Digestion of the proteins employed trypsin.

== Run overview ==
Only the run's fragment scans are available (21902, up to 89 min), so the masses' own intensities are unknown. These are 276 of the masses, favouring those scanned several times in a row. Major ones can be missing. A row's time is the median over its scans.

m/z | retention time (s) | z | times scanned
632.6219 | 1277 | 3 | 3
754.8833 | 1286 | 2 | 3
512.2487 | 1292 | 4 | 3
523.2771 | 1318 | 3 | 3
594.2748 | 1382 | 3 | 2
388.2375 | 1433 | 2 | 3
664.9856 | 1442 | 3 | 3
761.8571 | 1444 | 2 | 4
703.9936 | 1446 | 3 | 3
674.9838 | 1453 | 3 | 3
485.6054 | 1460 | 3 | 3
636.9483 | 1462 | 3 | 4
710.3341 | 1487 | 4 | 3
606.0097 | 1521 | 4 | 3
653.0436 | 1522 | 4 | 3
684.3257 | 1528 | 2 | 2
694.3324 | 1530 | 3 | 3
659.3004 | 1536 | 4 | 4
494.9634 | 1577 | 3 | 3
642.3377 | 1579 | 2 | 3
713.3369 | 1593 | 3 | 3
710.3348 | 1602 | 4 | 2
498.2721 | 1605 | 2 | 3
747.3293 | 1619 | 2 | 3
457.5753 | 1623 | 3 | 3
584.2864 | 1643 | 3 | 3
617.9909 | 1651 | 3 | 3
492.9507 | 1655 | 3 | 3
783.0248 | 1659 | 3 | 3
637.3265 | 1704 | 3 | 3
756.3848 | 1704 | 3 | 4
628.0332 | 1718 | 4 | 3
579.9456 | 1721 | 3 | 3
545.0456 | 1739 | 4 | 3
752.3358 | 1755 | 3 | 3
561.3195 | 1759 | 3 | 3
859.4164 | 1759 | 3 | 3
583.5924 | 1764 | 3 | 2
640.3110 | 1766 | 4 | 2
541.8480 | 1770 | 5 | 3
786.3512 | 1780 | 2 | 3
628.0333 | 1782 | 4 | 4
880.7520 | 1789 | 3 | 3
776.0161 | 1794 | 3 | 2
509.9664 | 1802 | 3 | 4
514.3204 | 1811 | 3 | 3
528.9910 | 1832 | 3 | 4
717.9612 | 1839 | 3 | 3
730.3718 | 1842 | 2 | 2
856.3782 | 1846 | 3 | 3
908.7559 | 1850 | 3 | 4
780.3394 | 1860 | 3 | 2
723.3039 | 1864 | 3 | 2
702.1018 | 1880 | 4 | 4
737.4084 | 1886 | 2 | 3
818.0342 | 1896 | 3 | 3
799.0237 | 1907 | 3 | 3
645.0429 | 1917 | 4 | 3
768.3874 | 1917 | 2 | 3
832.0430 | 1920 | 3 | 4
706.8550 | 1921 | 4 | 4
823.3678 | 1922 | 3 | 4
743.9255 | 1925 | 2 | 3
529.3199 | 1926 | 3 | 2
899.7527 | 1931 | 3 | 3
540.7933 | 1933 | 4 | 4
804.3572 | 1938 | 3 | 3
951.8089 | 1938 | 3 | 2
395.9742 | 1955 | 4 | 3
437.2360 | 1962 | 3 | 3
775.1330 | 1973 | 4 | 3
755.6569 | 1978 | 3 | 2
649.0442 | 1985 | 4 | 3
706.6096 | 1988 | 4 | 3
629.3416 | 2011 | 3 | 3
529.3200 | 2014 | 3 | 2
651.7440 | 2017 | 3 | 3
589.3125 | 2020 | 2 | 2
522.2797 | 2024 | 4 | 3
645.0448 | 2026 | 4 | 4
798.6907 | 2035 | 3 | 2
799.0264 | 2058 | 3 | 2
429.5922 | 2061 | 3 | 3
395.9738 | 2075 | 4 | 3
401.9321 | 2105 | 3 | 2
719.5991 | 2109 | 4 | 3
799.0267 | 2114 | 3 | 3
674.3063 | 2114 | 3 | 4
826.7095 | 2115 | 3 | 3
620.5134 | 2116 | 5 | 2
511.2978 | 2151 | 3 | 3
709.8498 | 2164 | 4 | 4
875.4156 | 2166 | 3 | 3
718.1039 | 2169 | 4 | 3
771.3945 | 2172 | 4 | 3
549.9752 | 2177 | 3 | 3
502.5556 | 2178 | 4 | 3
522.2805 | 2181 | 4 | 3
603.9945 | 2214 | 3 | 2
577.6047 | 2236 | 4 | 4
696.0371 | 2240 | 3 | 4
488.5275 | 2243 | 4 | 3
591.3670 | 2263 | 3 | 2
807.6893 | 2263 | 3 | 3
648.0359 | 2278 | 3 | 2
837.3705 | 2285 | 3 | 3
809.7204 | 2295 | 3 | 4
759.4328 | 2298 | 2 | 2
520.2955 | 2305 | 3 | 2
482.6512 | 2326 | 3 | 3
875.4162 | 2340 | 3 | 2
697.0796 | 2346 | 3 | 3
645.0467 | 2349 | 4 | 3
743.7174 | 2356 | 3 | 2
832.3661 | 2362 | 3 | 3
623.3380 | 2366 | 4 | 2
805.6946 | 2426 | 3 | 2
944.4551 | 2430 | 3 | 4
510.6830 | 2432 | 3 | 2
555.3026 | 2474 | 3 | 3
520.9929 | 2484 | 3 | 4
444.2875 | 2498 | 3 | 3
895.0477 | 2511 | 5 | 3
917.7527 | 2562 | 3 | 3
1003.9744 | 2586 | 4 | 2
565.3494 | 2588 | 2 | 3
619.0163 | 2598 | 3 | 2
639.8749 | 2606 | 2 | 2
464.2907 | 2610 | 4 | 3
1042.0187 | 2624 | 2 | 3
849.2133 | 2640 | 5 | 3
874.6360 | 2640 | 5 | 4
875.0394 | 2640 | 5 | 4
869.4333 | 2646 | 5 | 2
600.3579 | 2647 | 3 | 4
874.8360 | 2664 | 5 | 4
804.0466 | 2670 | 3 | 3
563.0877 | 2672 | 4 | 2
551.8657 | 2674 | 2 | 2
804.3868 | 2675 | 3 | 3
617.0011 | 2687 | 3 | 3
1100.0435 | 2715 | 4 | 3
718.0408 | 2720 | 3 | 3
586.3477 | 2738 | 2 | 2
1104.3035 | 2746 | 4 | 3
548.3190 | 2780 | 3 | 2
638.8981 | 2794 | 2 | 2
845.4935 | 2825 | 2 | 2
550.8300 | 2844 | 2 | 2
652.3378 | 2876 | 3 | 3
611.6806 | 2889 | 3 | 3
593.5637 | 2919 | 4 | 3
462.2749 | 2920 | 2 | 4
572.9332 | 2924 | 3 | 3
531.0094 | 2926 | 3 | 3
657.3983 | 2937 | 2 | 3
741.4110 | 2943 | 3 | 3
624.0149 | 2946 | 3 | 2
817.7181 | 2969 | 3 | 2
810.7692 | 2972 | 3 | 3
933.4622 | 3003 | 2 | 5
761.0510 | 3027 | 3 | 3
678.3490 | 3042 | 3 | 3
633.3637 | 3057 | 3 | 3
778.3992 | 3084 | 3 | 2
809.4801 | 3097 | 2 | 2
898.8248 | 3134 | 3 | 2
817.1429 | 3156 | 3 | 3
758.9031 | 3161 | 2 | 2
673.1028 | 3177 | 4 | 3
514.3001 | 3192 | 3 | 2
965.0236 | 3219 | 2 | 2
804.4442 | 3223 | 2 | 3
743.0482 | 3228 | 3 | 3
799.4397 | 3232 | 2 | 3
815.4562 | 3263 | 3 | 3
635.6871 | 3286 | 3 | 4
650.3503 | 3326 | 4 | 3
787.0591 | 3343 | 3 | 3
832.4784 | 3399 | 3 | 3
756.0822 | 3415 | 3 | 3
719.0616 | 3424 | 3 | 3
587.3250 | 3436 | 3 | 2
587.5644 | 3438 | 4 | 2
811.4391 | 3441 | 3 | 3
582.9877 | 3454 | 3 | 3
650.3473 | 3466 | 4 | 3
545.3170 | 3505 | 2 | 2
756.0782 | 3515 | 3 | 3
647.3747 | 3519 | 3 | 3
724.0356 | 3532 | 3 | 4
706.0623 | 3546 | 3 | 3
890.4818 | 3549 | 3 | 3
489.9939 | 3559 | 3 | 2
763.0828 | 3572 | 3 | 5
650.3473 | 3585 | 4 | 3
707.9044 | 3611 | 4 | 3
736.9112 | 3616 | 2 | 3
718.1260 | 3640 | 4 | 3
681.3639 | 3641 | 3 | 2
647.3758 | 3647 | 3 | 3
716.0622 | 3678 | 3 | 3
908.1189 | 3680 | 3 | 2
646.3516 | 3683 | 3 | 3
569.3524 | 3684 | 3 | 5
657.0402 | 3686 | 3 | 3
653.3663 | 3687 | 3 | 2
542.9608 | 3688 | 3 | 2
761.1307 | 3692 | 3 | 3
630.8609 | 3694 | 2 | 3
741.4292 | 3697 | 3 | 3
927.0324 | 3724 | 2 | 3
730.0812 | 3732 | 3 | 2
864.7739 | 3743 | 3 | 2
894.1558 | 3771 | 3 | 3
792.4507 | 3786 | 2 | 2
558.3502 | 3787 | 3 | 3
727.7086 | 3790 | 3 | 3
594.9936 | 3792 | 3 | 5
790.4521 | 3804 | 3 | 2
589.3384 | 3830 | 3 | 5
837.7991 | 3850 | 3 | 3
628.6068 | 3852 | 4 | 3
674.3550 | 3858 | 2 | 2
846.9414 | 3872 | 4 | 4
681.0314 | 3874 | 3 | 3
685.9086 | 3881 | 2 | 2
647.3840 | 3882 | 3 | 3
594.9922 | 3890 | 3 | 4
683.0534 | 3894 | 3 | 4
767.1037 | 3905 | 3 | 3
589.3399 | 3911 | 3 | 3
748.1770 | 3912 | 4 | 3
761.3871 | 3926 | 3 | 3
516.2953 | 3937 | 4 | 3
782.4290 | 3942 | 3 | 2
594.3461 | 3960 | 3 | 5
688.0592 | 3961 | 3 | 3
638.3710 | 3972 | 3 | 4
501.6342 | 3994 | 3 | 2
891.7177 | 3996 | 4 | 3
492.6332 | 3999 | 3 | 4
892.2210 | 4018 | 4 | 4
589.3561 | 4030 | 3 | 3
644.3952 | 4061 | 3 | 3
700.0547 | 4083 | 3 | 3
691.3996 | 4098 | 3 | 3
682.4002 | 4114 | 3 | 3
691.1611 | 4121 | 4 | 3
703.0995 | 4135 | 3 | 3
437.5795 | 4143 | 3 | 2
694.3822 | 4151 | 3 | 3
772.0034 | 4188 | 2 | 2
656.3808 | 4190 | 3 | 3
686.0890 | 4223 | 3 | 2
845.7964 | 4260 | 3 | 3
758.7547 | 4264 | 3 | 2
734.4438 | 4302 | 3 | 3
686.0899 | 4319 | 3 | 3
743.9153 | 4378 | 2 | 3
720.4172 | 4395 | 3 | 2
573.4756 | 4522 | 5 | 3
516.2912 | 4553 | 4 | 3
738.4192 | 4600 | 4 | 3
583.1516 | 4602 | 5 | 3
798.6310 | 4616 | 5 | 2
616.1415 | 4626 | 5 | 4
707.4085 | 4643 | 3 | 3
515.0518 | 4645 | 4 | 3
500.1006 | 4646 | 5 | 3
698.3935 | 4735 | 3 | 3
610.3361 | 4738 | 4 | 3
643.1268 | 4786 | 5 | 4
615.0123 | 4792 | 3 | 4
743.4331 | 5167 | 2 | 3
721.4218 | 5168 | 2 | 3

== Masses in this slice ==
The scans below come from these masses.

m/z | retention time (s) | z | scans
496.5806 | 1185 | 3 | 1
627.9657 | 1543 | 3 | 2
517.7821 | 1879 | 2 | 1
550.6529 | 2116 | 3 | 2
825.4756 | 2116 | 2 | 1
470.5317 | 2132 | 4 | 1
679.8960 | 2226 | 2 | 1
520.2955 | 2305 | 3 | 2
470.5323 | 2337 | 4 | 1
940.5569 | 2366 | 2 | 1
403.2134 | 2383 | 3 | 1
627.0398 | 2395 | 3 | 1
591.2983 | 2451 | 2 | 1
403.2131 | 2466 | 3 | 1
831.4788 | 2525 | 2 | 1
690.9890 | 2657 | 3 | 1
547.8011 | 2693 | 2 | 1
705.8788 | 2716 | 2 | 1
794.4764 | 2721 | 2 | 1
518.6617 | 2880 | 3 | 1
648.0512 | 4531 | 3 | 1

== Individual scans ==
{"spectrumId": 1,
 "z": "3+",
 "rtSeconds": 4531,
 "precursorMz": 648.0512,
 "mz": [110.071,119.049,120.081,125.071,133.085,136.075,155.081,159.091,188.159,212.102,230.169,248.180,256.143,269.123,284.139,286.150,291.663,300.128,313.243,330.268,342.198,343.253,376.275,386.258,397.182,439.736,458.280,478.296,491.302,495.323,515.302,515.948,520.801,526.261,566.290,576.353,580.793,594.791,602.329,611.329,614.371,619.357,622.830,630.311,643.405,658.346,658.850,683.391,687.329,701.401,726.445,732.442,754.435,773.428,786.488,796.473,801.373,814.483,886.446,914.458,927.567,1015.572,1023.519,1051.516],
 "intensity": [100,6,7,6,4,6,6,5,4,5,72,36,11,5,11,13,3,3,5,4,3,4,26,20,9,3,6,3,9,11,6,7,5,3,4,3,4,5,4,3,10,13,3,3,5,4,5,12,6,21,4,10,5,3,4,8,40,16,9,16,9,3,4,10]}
Proposed peptides: {"(tmt)-LDGVSLLPWLQDK(tmt)": "99%"}
Peak assignments: immonium W = 159.091 | tag ion = 230.169 | b1 = 343.253 | y1 = 376.275 | b2 = 458.280 | y2 = 491.302 | b3 = 515.302 | y3-NH3 = 602.329 | b4 = 614.371 | y3 = 619.357 | b5-H2O = 683.391 | b5 = 701.401 | y4 = 732.442 | a6 = 786.488 | b6-H2O = 796.473 | b6 = 814.483 | b7 = 927.567 | y6 = 1015.572

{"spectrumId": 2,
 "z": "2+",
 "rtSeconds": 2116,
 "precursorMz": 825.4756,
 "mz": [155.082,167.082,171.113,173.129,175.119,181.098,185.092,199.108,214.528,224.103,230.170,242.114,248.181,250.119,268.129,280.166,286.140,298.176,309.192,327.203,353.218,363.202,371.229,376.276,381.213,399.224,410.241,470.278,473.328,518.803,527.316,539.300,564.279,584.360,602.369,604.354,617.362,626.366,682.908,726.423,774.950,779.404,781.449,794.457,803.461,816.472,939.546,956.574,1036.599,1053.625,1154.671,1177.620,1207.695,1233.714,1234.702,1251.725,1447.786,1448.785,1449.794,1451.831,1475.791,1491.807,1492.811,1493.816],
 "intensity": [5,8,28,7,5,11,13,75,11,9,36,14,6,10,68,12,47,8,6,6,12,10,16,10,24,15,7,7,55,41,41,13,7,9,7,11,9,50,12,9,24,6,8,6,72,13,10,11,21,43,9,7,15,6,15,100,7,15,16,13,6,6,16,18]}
Proposed peptides: {"TPSLPTPPTREPK(tmt)": "99%"}
Peak assignments: int. PS-H2O = 167.082 | a2 = 171.113 | b2-H2O = 181.098 | int. PS = 185.092 | b2 = 199.108 | tag ion = 230.170 | b3-H2O = 268.129 | int. PSL-H2O = 280.166 | b3 = 286.140 | int. PSL = 298.176 | a4 = 371.229 | y1 = 376.276 | b4-H2O = 381.213 | b4 = 399.224 | y6-NH3²⁺ = 470.278 | y2 = 473.328 | y7-NH3²⁺ = 518.803 | y7²⁺ = 527.316 | y3-H2O = 584.360 | y3 = 602.369 | y9-H2O²⁺ = 617.362 | y9²⁺ = 626.366 | y10²⁺ = 682.908 | y11²⁺ = 726.423 | y12²⁺ = 774.950 | p-H2O²⁺ = 816.472 | y6-NH3 = 939.546 | y6 = 956.574 | y7-NH3 = 1036.599 | y7 = 1053.625 | y8 = 1154.671 | b11 = 1177.620 | y9-H2O = 1233.714 | y9-NH3 = 1234.702 | y9 = 1251.725 | y11 = 1451.831

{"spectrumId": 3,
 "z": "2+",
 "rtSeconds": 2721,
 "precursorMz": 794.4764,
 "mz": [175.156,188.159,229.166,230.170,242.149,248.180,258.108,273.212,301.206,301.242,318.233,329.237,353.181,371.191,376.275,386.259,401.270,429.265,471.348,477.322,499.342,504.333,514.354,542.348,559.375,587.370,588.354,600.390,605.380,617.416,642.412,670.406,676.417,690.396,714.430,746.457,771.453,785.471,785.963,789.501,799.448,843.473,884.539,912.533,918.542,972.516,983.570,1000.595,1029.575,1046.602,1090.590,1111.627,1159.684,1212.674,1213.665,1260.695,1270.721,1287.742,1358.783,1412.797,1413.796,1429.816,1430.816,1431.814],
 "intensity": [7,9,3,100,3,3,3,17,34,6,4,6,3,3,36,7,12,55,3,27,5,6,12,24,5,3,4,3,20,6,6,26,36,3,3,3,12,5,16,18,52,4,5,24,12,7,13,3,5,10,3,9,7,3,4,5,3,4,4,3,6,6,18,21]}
Proposed peptides: {"(tmt)-AQLQEIAQTK(tmt)": "99%"}
Peak assignments: tag ion = 230.170 | int. QL = 242.149 | int. QE = 258.108 | a1 = 273.212 | b1 = 301.206 | int. LQE-H2O = 353.181 | int. LQE = 371.191 | y1 = 376.275 | a2 = 401.270 | b2 = 429.265 | y2 = 477.322 | a3 = 514.354 | b3 = 542.348 | y3-H2O = 587.370 | y3-NH3 = 588.354 | y3 = 605.380 | a4 = 642.412 | b4 = 670.406 | y4 = 676.417 | a5 = 771.453 | p-H2O²⁺ = 785.471 | p-NH3²⁺ = 785.963 | y5 = 789.501 | b5 = 799.448 | a6 = 884.539 | b6 = 912.533 | y6 = 918.542 | b7 = 983.570 | y7-NH3 = 1029.575 | y7 = 1046.602 | b8 = 1111.627 | y8 = 1159.684 | b9 = 1212.674 | y9-NH3 = 1270.721 | y9 = 1287.742
Further peaks fit a co-eluting peptide: (tmt)-VGLTNEELQK(tmt) (2+), giving b2 = 386.259 | b3 = 499.342 | y2 = 504.333 | b4 = 600.390 | y3 = 617.416 | b5 = 714.430 | y4 = 746.457 | b6 = 843.473 | b7 = 972.516 | y7 = 1090.590 | b9 = 1213.665 | y9 = 1260.695

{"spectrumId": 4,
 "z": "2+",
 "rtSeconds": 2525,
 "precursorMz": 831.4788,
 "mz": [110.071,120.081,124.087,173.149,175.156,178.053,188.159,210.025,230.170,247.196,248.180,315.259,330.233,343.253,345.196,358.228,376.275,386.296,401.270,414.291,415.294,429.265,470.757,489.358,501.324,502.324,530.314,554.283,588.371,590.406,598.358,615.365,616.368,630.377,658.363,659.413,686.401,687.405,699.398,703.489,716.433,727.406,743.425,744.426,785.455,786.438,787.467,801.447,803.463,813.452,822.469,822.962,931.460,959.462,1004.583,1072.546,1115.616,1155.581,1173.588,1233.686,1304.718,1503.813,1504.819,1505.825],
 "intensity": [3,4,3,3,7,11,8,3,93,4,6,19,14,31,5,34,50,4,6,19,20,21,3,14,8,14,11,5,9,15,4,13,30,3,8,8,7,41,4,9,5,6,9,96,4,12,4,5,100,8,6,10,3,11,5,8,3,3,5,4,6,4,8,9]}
Proposed peptides: {"(tmt)-QATQGDELTIK(tmt)": "99%"}
Peak assignments: tag ion = 230.170 | a1 = 330.233 | b1 = 358.228 | y1 = 376.275 | a2 = 401.270 | b2 = 429.265 | y2 = 489.358 | b3 = 530.314 | y3 = 590.406 | y4 = 703.489 | p-H2O²⁺ = 822.469 | p-NH3²⁺ = 822.962 | a7 = 931.460 | b7 = 959.462 | y7 = 1004.583 | b8 = 1072.546 | y8-NH3 = 1115.616 | b9-H2O = 1155.581 | b9 = 1173.588 | y9 = 1233.686 | y10 = 1304.718

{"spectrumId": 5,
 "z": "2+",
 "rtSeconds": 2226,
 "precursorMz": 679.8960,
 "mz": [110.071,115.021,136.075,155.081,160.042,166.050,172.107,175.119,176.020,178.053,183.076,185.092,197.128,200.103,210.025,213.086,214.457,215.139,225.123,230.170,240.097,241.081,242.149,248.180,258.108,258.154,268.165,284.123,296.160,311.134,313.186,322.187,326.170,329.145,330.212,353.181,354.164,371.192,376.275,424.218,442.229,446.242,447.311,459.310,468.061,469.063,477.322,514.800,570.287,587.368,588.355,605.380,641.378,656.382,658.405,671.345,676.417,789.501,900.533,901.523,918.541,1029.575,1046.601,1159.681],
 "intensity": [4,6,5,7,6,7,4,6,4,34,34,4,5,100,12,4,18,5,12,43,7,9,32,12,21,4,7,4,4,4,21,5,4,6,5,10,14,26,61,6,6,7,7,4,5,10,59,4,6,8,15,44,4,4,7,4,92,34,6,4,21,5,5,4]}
Against scan 3, the neutral mass is about 229.16 Da lighter. Shared peaks include scan 3's y1, y2, y3, y4, y5, y6, y7 and y8. Shifted by that mass: scan 3's b2 to 200.103, b3 to 313.186, b5 to 570.287.
Proposed peptides: {"AQLQEIAQTK(tmt)": "99%"}
Peak assignments: a2 = 172.107 | b2-NH3 = 183.076 | b2 = 200.103 | tag ion = 230.170 | int. QE-H2O = 240.097 | int. QL = 242.149 | int. QE = 258.108 | b3-NH3 = 296.160 | b3 = 313.186 | int. LQE-H2O = 353.181 | int. LQE = 371.192 | y1 = 376.275 | b4-NH3 = 424.218 | int. QEIA = 442.229 | y2-H2O = 459.310 | y2 = 477.322 | y7-H2O²⁺ = 514.800 | b5 = 570.287 | y3-H2O = 587.368 | y3-NH3 = 588.355 | y3 = 605.380 | y4-H2O = 658.405 | y4 = 676.417 | y5 = 789.501 | y6-H2O = 900.533 | y6-NH3 = 901.523 | y6 = 918.541 | y7-NH3 = 1029.575 | y7 = 1046.601 | y8 = 1159.681

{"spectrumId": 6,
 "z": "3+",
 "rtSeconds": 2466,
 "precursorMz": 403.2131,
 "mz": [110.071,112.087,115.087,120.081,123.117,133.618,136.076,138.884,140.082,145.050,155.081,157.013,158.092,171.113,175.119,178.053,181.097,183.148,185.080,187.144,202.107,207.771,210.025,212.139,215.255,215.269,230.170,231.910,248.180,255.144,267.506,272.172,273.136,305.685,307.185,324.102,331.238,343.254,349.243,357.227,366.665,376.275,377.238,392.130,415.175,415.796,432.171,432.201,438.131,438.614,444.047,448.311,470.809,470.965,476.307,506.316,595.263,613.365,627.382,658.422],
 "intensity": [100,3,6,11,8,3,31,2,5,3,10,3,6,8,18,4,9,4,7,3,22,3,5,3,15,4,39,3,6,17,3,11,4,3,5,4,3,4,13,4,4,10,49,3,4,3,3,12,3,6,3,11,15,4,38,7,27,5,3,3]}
Proposed peptides: {"(tmt)-FVHYC(cam)PR": "99%"}
Peak assignments: immonium H = 110.071 | immonium R-NH3 = 112.087 | immonium F = 120.081 | immonium Y = 136.076 | y1-NH3 = 158.092 | y1 = 175.119 | tag ion = 230.170 | y2-NH3 = 255.144 | y2 = 272.172 | b3²⁺ = 307.185 | int. YC(cam) = 324.102 | a1 = 349.243 | y5²⁺ = 366.665 | b1 = 377.238 | y3-NH3 = 415.175 | y3 = 432.201 | a2 = 448.311 | b2 = 476.307 | y4 = 595.263 | b3 = 613.365

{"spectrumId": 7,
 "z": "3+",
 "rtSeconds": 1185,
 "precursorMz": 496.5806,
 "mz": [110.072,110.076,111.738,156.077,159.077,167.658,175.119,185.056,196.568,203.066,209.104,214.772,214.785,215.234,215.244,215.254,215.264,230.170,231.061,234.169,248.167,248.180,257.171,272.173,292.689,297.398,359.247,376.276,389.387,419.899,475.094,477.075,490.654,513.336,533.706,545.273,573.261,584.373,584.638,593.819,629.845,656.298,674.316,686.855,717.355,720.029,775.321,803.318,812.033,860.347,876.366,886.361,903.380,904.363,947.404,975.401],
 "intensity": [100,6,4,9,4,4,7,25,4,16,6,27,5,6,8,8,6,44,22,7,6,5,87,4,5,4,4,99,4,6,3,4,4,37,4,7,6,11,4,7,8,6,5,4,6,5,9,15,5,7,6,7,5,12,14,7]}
Proposed peptides: {"DDASREETAHK(tmt)": "99%"}
Peak assignments: immonium H = 110.072 | int. AS = 159.077 | a2 = 203.066 | int. AH = 209.104 | tag ion = 230.170 | b2 = 231.061 | y2²⁺ = 257.171 | y3²⁺ = 292.689 | y1-NH3 = 359.247 | y1 = 376.276 | y9³⁺ = 419.899 | y2 = 513.336 | y3 = 584.373 | y8²⁺ = 593.819 | y10²⁺ = 686.855 | a7 = 775.321 | b7 = 803.318 | a8 = 876.366 | b8-H2O = 886.361 | b8 = 904.363 | a9 = 947.404 | b9 = 975.401

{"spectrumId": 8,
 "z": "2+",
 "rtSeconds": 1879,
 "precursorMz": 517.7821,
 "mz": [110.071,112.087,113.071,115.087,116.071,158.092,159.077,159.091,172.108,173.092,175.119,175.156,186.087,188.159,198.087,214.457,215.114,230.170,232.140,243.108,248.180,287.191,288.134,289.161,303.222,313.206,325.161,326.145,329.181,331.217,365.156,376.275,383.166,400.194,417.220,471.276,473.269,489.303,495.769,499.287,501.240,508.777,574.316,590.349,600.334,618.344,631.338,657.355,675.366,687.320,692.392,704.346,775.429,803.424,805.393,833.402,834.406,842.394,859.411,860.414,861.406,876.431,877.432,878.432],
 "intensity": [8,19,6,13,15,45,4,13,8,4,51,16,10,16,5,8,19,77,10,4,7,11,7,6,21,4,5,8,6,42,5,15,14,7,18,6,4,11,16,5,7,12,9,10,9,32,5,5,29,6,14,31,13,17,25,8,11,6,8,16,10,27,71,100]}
Proposed peptides: {"(tmt)-TWTGQGR": "95%"}
Peak assignments: immonium R-NH3 = 112.087 | y1-NH3 = 158.092 | immonium W = 159.091 | y1 = 175.119 | y2-NH3 = 215.114 | tag ion = 230.170 | y2 = 232.140 | int. GQG = 243.108 | a1 = 303.222 | b1 = 331.217 | y4-NH3 = 400.194 | y4 = 417.220 | a2 = 489.303 | b2-H2O = 499.287 | y5-NH3 = 501.240 | p-H2O²⁺ = 508.777 | a3 = 590.349 | b3-H2O = 600.334 | b3 = 618.344 | b4-H2O = 657.355 | b4 = 675.366 | y6-NH3 = 687.320 | y6 = 704.346 | a5 = 775.429 | b5 = 803.424

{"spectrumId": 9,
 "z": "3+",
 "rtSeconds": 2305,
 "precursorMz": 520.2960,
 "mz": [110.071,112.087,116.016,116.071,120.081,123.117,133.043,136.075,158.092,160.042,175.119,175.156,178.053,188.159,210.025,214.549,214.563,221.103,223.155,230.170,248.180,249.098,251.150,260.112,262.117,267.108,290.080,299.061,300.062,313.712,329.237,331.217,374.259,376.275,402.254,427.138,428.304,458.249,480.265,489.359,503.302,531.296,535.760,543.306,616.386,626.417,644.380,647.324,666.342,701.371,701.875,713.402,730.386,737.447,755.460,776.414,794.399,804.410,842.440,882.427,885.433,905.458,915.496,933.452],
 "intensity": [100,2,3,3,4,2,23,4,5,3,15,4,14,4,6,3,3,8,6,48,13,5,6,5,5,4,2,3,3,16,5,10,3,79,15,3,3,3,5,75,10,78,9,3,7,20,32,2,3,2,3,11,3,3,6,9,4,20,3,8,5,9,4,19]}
Proposed peptides: {"(tmt)-TAEIC(cam)EHLK(tmt)": "99%"}
Peak assignments: immonium H = 110.071 | immonium C(cam) = 133.043 | int. HL-CO = 223.155 | tag ion = 230.170 | int. EH-H2O = 249.098 | int. HL = 251.150 | int. EH = 267.108 | int. C(cam)E = 290.080 | y3²⁺ = 313.712 | b1 = 331.217 | a2 = 374.259 | y1 = 376.275 | b2 = 402.254 | int. C(cam)EH = 427.138 | y5²⁺ = 458.249 | y2 = 489.359 | a3 = 503.302 | b3 = 531.296 | b7²⁺ = 535.760 | a4 = 616.386 | y3 = 626.417 | b4 = 644.380 | y4-H2O = 737.447 | y4 = 755.460 | a5 = 776.414 | b5 = 804.410 | a6 = 905.458 | y5 = 915.496 | b6 = 933.452

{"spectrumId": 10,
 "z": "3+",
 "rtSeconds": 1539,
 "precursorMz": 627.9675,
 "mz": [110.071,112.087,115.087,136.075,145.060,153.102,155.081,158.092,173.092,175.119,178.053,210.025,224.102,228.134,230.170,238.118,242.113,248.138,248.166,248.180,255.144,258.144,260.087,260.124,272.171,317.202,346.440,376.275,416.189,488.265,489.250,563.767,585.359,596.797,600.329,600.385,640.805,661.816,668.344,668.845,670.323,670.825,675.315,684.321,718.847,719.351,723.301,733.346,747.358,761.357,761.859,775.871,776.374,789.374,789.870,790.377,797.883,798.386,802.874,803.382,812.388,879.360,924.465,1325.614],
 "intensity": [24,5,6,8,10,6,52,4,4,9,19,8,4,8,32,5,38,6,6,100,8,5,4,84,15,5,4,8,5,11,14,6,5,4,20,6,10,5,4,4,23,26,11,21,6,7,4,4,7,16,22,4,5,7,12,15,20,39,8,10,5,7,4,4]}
Proposed peptides: {"(tmt)-SGDRSGYSSPGSPGTPGS": "75%"}
Peak assignments: immonium R-NH3 = 112.087 | immonium Y = 136.075 | y2-H2O = 145.060 | tag ion = 230.170 | y3-H2O = 242.113 | y3 = 260.124 | b1 = 317.202 | int. GDRS = 416.189 | b3 = 489.250 | b9²⁺ = 563.767 | b11²⁺ = 640.805 | b12-H2O²⁺ = 675.315 | b12²⁺ = 684.321 | b14²⁺ = 761.357 | b14²⁺+i = 761.859 | b15-H2O²⁺ = 802.874 | b15-H2O²⁺+i = 803.382

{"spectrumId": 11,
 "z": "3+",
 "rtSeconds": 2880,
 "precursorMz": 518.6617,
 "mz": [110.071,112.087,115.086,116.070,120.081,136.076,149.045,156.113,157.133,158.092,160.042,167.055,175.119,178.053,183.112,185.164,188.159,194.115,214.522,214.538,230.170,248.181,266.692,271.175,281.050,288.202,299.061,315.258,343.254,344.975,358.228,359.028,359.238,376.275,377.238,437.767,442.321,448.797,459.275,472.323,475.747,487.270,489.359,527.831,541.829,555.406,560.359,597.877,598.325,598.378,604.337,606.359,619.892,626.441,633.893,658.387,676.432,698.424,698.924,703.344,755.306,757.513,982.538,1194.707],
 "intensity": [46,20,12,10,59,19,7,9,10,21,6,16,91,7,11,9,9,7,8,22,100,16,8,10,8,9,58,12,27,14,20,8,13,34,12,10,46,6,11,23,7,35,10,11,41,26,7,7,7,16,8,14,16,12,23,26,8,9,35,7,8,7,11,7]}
Proposed peptides: {"(tmt)-IVIANRGEIALR": "99%"}
Peak assignments: immonium R-NH3 = 112.087 | y1-NH3 = 158.092 | y1 = 175.119 | tag ion = 230.170 | y2-NH3 = 271.175 | y2 = 288.202 | a1 = 315.258 | b1 = 343.254 | y3 = 359.238 | b2 = 442.321 | b6²⁺ = 448.797 | y4 = 472.323 | b8²⁺ = 541.829 | b3 = 555.406 | y11²⁺ = 606.359 | b4 = 626.441 | b10²⁺ = 633.893 | y6 = 658.387 | y9-NH3 = 982.538

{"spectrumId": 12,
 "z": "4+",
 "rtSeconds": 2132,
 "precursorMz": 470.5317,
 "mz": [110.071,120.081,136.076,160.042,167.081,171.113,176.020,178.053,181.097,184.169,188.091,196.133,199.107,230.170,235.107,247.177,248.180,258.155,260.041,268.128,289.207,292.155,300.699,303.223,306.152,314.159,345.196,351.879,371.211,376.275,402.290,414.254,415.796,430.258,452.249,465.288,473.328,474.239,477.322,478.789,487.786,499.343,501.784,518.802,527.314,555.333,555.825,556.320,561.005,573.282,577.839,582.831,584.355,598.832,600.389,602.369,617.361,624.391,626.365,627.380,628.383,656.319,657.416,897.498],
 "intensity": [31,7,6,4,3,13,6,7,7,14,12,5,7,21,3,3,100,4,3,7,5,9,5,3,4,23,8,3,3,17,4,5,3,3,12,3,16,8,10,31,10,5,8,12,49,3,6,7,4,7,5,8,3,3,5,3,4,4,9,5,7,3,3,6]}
Compared with scan 2, this peptide measures about 229.16 Da heavier. Shared peaks include scan 2's y1, y2, y3, y7²⁺ and y9²⁺. Moved by the same mass: scan 2's b4 to 628.383.
Proposed peptides: {"(tmt)-TPSLPTPPTREPK(tmt)": "99%"}
Peak assignments: tag ion = 230.170 | a1 = 303.223 | y7³⁺ = 351.879 | y1 = 376.275 | y5²⁺ = 430.258 | y2 = 473.328 | y6²⁺ = 478.789 | y7-NH3²⁺ = 518.802 | y7²⁺ = 527.314 | y8²⁺ = 577.839 | y3-H2O = 584.355 | a4 = 600.389 | y3 = 602.369 | y9-H2O²⁺ = 617.361 | y9²⁺ = 626.365 | b4 = 628.383

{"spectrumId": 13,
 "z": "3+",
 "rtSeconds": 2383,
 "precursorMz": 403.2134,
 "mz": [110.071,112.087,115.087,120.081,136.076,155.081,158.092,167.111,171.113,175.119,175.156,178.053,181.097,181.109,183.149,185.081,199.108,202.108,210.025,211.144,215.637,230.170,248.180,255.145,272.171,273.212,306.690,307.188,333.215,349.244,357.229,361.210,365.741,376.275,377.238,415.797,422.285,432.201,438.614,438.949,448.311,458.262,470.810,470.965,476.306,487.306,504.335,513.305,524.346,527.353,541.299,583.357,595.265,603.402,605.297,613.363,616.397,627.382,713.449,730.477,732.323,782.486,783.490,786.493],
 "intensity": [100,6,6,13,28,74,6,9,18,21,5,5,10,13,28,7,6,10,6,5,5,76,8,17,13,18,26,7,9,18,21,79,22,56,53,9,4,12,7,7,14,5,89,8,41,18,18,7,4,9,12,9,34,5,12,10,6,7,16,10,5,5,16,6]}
The same precursor as scan 6. The peaks in common include that scan's b1, b2, b3, b3²⁺, y1, y2, y3 and y4.
Proposed peptides: {"(tmt)-FVHYC(cam)PR": "99%"}
Peak assignments: immonium H = 110.071 | immonium R-NH3 = 112.087 | immonium F = 120.081 | immonium Y = 136.076 | y1-NH3 = 158.092 | y1 = 175.119 | tag ion = 230.170 | y2-NH3 = 255.145 | y2 = 272.171 | b3²⁺ = 307.188 | a1 = 349.244 | b1 = 377.238 | y3 = 432.201 | a2 = 448.311 | b2 = 476.306 | y4 = 595.265 | b3 = 613.363 | y5 = 732.323

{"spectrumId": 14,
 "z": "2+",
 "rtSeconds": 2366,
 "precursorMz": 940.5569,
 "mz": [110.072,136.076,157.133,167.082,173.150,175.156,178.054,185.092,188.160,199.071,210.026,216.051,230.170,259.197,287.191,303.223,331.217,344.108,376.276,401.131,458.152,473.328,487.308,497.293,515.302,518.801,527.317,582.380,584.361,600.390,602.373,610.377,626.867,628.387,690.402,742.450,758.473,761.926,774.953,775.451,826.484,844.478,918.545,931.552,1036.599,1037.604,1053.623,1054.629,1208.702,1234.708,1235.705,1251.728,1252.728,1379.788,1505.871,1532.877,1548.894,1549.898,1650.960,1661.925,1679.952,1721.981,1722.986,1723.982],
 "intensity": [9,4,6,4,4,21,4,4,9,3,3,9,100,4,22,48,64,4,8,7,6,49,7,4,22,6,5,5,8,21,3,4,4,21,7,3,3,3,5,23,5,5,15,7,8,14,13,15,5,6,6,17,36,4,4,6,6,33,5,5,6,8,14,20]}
Proposed peptides: {"(tmt)-TPSLPTPPTREPK(tmt) with an M+1 precursor": "99%"}
Peak assignments: tag ion = 230.170 | a1 = 303.223 | b1 = 331.217 | y1 = 376.276 | y2 = 473.328 | a3 = 487.308 | b3-H2O = 497.293 | b3 = 515.302 | y7-NH3²⁺ = 518.801 | y7²⁺ = 527.317 | y3-H2O = 584.361 | a4 = 600.390 | y3 = 602.373 | b4-H2O = 610.377 | b4 = 628.387 | y4 = 758.473 | y12²⁺ = 774.953 | y12²⁺+i = 775.451 | b6 = 826.484 | p-NH3²⁺ = 931.552 | y7-NH3 = 1036.599 | y7-NH3+i = 1037.604 | y7 = 1053.623 | y7+i = 1054.629 | y9-NH3 = 1234.708 | y9-NH3+i = 1235.705 | y9 = 1251.728 | y9+i = 1252.728 | y12 = 1548.894 | y12+i = 1549.898

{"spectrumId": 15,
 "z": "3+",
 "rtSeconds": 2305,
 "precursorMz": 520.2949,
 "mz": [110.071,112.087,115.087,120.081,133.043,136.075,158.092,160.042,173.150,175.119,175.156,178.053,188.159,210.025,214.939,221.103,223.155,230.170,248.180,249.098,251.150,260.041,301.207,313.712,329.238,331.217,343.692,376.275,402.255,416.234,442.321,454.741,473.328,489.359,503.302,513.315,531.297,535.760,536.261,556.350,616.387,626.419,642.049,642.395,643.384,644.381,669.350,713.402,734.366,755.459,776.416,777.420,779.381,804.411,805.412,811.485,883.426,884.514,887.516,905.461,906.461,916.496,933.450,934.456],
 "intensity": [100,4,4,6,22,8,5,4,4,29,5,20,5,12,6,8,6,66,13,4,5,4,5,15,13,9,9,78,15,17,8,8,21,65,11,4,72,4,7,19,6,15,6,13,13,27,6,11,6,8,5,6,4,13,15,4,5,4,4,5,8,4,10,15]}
The same precursor as scan 9 and at about the same time. Recurring here: scan 9's b5, b6, b7²⁺, y1, y2, y3, y3²⁺ and y4.
Proposed peptides: {"(tmt)-TAEIC(cam)EHLK(tmt)": "99%"}
Peak assignments: immonium H = 110.071 | immonium C(cam) = 133.043 | int. HL-CO = 223.155 | tag ion = 230.170 | int. HL = 251.150 | y3²⁺ = 313.712 | b1 = 331.217 | y1 = 376.275 | b2 = 402.255 | y2 = 489.359 | a3 = 503.302 | b3 = 531.297 | b7²⁺ = 535.760 | a4 = 616.387 | y3 = 626.419 | b4 = 644.381 | y4 = 755.459 | a5 = 776.416 | b5 = 804.411 | a6 = 905.461 | b6 = 933.450

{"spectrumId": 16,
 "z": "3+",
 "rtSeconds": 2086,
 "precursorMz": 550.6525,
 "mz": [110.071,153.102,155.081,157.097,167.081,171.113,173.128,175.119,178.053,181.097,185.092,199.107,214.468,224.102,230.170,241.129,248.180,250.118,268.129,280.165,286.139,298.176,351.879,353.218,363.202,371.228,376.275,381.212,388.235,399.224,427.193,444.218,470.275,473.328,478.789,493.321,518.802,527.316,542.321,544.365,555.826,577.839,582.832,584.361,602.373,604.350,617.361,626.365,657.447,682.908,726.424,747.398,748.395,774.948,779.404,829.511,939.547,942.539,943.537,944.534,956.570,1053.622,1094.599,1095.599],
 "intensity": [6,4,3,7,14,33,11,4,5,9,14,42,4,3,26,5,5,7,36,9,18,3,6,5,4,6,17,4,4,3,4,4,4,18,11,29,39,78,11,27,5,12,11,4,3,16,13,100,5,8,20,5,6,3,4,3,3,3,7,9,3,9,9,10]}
Same neutral mass as scan 2, at another charge. Shared peaks include scan 2's y3, y6, y7, y7²⁺, y9²⁺, y10²⁺, y11²⁺ and y12²⁺.
Proposed peptides: {"TPSLPTPPTREPK(tmt)": "99%"}
Peak assignments: int. PS-CO = 157.097 | int. PS-H2O = 167.081 | a2 = 171.113 | b2-H2O = 181.097 | int. PS = 185.092 | b2 = 199.107 | tag ion = 230.170 | b3-H2O = 268.129 | int. PSL-H2O = 280.165 | b3 = 286.139 | int. PSL = 298.176 | y4-NH3²⁺ = 371.228 | y1 = 376.275 | b4-H2O = 381.212 | b4 = 399.224 | y6-NH3²⁺ = 470.275 | y2 = 473.328 | y6²⁺ = 478.789 | y7-NH3²⁺ = 518.802 | y7²⁺ = 527.316 | y8²⁺ = 577.839 | y3-H2O = 584.361 | y3 = 602.373 | y9-H2O²⁺ = 617.361 | y9²⁺ = 626.365 | y10²⁺ = 682.908 | y11²⁺ = 726.424 | y12²⁺ = 774.948 | y6-NH3 = 939.547 | y6 = 956.570 | y7 = 1053.622

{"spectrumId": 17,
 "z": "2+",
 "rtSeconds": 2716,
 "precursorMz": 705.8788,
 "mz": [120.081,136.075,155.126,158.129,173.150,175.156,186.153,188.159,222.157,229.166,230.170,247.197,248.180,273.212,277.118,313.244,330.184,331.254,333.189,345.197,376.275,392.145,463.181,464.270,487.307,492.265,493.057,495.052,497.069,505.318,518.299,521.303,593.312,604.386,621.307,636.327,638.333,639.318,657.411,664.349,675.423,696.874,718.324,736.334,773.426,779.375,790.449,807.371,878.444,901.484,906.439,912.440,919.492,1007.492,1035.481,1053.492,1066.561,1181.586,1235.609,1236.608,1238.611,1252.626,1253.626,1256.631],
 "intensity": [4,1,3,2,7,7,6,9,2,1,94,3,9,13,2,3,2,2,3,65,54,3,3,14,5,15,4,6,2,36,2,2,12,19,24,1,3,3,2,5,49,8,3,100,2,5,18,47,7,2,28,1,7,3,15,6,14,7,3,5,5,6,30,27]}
Proposed peptides: {"(tmt)-DFEDAVEK(tmt)": "99%"}
Peak assignments: immonium F = 120.081 | tag ion = 230.170 | int. FE = 277.118 | b1 = 345.197 | y1 = 376.275 | int. FED = 392.145 | int. FEDA = 463.181 | a2 = 464.270 | y2-H2O = 487.307 | b2 = 492.265 | y2 = 505.318 | a3 = 593.312 | y3 = 604.386 | b3 = 621.307 | y4-H2O = 657.411 | y4 = 675.423 | p-H2O²⁺ = 696.874 | b4-H2O = 718.324 | b4 = 736.334 | y5-NH3 = 773.426 | a5 = 779.375 | y5 = 790.449 | b5 = 807.371 | a6 = 878.444 | y6-H2O = 901.484 | b6 = 906.439 | y6 = 919.492 | a7 = 1007.492 | b7 = 1035.481 | y7 = 1066.561

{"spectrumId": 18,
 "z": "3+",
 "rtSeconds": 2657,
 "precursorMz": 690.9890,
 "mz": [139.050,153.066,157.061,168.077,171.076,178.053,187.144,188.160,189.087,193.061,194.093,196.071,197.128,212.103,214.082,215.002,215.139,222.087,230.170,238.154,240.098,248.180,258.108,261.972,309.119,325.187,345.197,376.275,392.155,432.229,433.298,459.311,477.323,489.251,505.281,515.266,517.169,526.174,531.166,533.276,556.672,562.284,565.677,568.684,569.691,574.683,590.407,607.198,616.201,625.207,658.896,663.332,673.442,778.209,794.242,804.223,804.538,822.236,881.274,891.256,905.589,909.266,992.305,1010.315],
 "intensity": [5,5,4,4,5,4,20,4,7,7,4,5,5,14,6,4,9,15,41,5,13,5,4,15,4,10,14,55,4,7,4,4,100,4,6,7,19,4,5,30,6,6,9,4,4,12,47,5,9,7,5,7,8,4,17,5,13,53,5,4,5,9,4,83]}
Proposed peptides: not identified

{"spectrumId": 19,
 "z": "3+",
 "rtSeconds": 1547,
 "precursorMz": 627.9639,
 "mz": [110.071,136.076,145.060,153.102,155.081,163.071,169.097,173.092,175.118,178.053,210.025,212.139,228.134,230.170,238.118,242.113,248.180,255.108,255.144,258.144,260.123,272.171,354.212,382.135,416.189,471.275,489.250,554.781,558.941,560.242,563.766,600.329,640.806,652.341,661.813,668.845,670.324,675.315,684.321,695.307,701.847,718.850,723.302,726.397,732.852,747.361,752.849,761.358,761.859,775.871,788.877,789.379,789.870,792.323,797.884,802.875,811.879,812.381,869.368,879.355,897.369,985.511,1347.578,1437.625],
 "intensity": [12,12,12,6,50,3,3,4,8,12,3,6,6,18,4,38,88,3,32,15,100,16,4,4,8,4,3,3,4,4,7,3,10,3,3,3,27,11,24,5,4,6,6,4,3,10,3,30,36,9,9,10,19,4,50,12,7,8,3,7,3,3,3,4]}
Proposed peptides: {"(tmt)-SGDRSGYSSPGSPGTPGS": "90%"}
Peak assignments: immonium Y = 136.076 | y2-H2O = 145.060 | y2 = 163.071 | tag ion = 230.170 | y3-H2O = 242.113 | y3 = 260.123 | int. GDRS = 416.189 | b3 = 489.250 | b9²⁺ = 563.766 | b11²⁺ = 640.806 | b12-H2O²⁺ = 675.315 | b12²⁺ = 684.321 | b13²⁺ = 732.852 | b14-NH3²⁺ = 752.849 | b14²⁺ = 761.358 | b14²⁺+i = 761.859 | b15-H2O²⁺ = 802.875 | b15²⁺ = 811.879 | b15²⁺+i = 812.381

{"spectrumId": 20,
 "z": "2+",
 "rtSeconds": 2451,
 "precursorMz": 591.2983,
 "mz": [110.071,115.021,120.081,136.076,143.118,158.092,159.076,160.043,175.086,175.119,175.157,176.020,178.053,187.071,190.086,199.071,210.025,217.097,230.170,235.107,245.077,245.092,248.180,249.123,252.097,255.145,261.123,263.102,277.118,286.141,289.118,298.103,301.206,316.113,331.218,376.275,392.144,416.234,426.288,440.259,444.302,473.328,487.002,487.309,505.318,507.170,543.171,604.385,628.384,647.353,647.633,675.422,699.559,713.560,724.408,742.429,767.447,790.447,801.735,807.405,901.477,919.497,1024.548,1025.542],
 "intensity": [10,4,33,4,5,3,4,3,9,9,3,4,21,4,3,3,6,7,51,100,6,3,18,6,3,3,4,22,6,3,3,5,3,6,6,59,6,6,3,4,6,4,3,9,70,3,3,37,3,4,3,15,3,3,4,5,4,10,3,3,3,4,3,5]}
Relative to scan 17, the neutral mass is about 229.16 Da lighter. Recurring here: scan 17's y1, y2, y3, y4, y5 and y6. Shifted by that mass: scan 17's b2 to 263.102, b3 to 392.144, b4 to 507.170.
Proposed peptides: {"DFEDAVEK(tmt)": "99%"}
Peak assignments: immonium F = 120.081 | int. DA-CO = 159.076 | int. DA = 187.071 | tag ion = 230.170 | a2 = 235.107 | int. ED = 245.077 | b2-H2O = 245.092 | int. FE-CO = 249.123 | b2 = 263.102 | int. FE = 277.118 | int. DAV = 286.141 | int. EDA-H2O = 298.103 | int. EDA = 316.113 | y1 = 376.275 | b3 = 392.144 | y2-H2O = 487.309 | y2 = 505.318 | b4 = 507.170 | y3 = 604.385 | y4 = 675.422 | y5 = 790.447 | y6-H2O = 901.477 | y6 = 919.497

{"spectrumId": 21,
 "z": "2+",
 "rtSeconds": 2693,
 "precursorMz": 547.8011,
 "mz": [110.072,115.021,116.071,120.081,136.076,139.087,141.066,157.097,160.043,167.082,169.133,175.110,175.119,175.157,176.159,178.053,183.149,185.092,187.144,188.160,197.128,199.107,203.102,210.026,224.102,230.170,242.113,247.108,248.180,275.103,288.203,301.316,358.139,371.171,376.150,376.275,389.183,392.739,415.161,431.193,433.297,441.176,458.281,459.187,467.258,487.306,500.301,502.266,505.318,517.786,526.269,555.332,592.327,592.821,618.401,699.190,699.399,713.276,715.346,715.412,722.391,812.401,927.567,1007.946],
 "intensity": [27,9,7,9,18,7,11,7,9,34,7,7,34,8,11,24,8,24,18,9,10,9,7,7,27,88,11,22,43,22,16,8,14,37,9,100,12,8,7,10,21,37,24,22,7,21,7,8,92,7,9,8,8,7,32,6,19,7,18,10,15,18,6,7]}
Proposed peptides: {"(ac)-MTTTIEK(tmt)": "70%"}
Peak assignments: tag ion = 230.170 | a2 = 247.108 | b2 = 275.103 | b3-H2O = 358.139 | b3 = 376.150 | y1 = 376.275 | b4-H2O = 459.187 | y2-H2O = 487.306 | y2 = 505.318 | y3 = 618.401

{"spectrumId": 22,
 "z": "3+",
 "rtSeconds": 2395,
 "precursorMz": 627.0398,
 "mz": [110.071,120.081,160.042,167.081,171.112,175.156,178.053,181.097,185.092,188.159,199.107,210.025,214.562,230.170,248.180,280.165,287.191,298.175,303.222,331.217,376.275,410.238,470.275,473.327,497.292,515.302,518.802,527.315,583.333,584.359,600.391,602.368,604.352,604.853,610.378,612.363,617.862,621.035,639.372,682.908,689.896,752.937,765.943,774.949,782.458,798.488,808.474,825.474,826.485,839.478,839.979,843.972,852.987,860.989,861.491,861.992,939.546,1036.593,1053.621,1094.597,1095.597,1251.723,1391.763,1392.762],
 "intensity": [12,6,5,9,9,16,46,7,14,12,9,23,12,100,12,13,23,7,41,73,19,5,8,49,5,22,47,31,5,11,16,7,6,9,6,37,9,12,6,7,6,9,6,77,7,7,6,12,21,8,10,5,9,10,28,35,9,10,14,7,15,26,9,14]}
Same neutral mass as scan 12, at another charge, but 4 min later. The peaks in common include that scan's y1, y2, y3 and y7²⁺.
Proposed peptides: {"(tmt)-TPSLPTPPTREPK(tmt)": "99%"}
Peak assignments: int. PS-H2O = 167.081 | int. PT-CO = 171.112 | int. PT-H2O = 181.097 | int. PS = 185.092 | int. PT = 199.107 | tag ion = 230.170 | int. PSL-H2O = 280.165 | int. PSL = 298.175 | a1 = 303.222 | b1 = 331.217 | y1 = 376.275 | y6-NH3²⁺ = 470.275 | y2 = 473.327 | b3-H2O = 497.292 | b3 = 515.302 | y7-NH3²⁺ = 518.802 | y7²⁺ = 527.315 | y3-H2O = 584.359 | y3 = 602.368 | b4-H2O = 610.378 | p-H2O³⁺ = 621.035 | b10²⁺ = 639.372 | y10²⁺ = 682.908 | y12-H2O²⁺ = 765.943 | y12²⁺ = 774.949 | a6 = 798.488 | b6-H2O = 808.474 | b6 = 826.485 | y6-NH3 = 939.546 | y7-NH3 = 1036.593 | y7 = 1053.621 | y9 = 1251.723

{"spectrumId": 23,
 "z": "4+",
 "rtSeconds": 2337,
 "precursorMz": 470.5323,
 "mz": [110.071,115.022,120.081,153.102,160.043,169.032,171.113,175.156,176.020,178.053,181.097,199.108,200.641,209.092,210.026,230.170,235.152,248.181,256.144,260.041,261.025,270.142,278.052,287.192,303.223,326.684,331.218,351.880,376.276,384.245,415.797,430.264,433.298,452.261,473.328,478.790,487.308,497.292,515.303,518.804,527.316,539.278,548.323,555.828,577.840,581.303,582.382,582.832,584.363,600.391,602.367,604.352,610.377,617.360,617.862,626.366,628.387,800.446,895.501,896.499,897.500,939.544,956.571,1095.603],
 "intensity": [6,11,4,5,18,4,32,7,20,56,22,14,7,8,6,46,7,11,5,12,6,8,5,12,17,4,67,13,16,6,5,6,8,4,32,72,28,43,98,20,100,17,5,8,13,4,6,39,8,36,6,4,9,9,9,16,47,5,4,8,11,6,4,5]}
Same precursor as scan 12, but 3 min later. Shared peaks include scan 12's y2, y3, y5²⁺, y6²⁺, y7²⁺, y7³⁺, y8²⁺ and y9²⁺.
Proposed peptides: {"(tmt)-TPSLPTPPTREPK(tmt)": "99%"}
Peak assignments: int. PT-CO = 171.113 | int. PT-H2O = 181.097 | int. PT = 199.108 | tag ion = 230.170 | a1 = 303.223 | b1 = 331.218 | y7³⁺ = 351.880 | y1 = 376.276 | y5²⁺ = 430.264 | int. PPTR = 452.261 | y2 = 473.328 | y6²⁺ = 478.790 | a3 = 487.308 | b3-H2O = 497.292 | b3 = 515.303 | y7-NH3²⁺ = 518.804 | y7²⁺ = 527.316 | y8²⁺ = 577.840 | int. PPTRE = 581.303 | y3-H2O = 584.363 | a4 = 600.391 | y3 = 602.367 | b4-H2O = 610.377 | y9-H2O²⁺ = 617.360 | y9-H2O²⁺+i = 617.862 | y9²⁺ = 626.366 | b4 = 628.387 | y6-NH3 = 939.544 | y6 = 956.571

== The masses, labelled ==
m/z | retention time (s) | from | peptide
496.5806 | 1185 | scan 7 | DDASREETAHK(tmt)
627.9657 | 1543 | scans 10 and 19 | (tmt)-SGDRSGYSSPGSPGTPGS
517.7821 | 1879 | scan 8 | (tmt)-TWTGQGR
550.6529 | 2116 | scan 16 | TPSLPTPPTREPK(tmt)
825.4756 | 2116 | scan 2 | TPSLPTPPTREPK(tmt)
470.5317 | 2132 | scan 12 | (tmt)-TPSLPTPPTREPK(tmt)
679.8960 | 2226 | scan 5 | AQLQEIAQTK(tmt)
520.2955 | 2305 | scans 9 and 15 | (tmt)-TAEIC(cam)EHLK(tmt)
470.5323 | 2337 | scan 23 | (tmt)-TPSLPTPPTREPK(tmt)
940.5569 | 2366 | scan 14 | (tmt)-TPSLPTPPTREPK(tmt) with an M+1 precursor
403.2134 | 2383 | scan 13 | (tmt)-FVHYC(cam)PR
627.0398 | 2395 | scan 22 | (tmt)-TPSLPTPPTREPK(tmt)
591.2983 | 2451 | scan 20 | DFEDAVEK(tmt)
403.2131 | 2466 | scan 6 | (tmt)-FVHYC(cam)PR
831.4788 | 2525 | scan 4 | (tmt)-QATQGDELTIK(tmt)
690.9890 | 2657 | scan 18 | not assigned
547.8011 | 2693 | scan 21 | (ac)-MTTTIEK(tmt) (uncertain)
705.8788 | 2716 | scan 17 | (tmt)-DFEDAVEK(tmt)
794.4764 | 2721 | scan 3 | (tmt)-AQLQEIAQTK(tmt)
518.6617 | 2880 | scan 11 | (tmt)-IVIANRGEIALR
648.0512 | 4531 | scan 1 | (tmt)-LDGVSLLPWLQDK(tmt)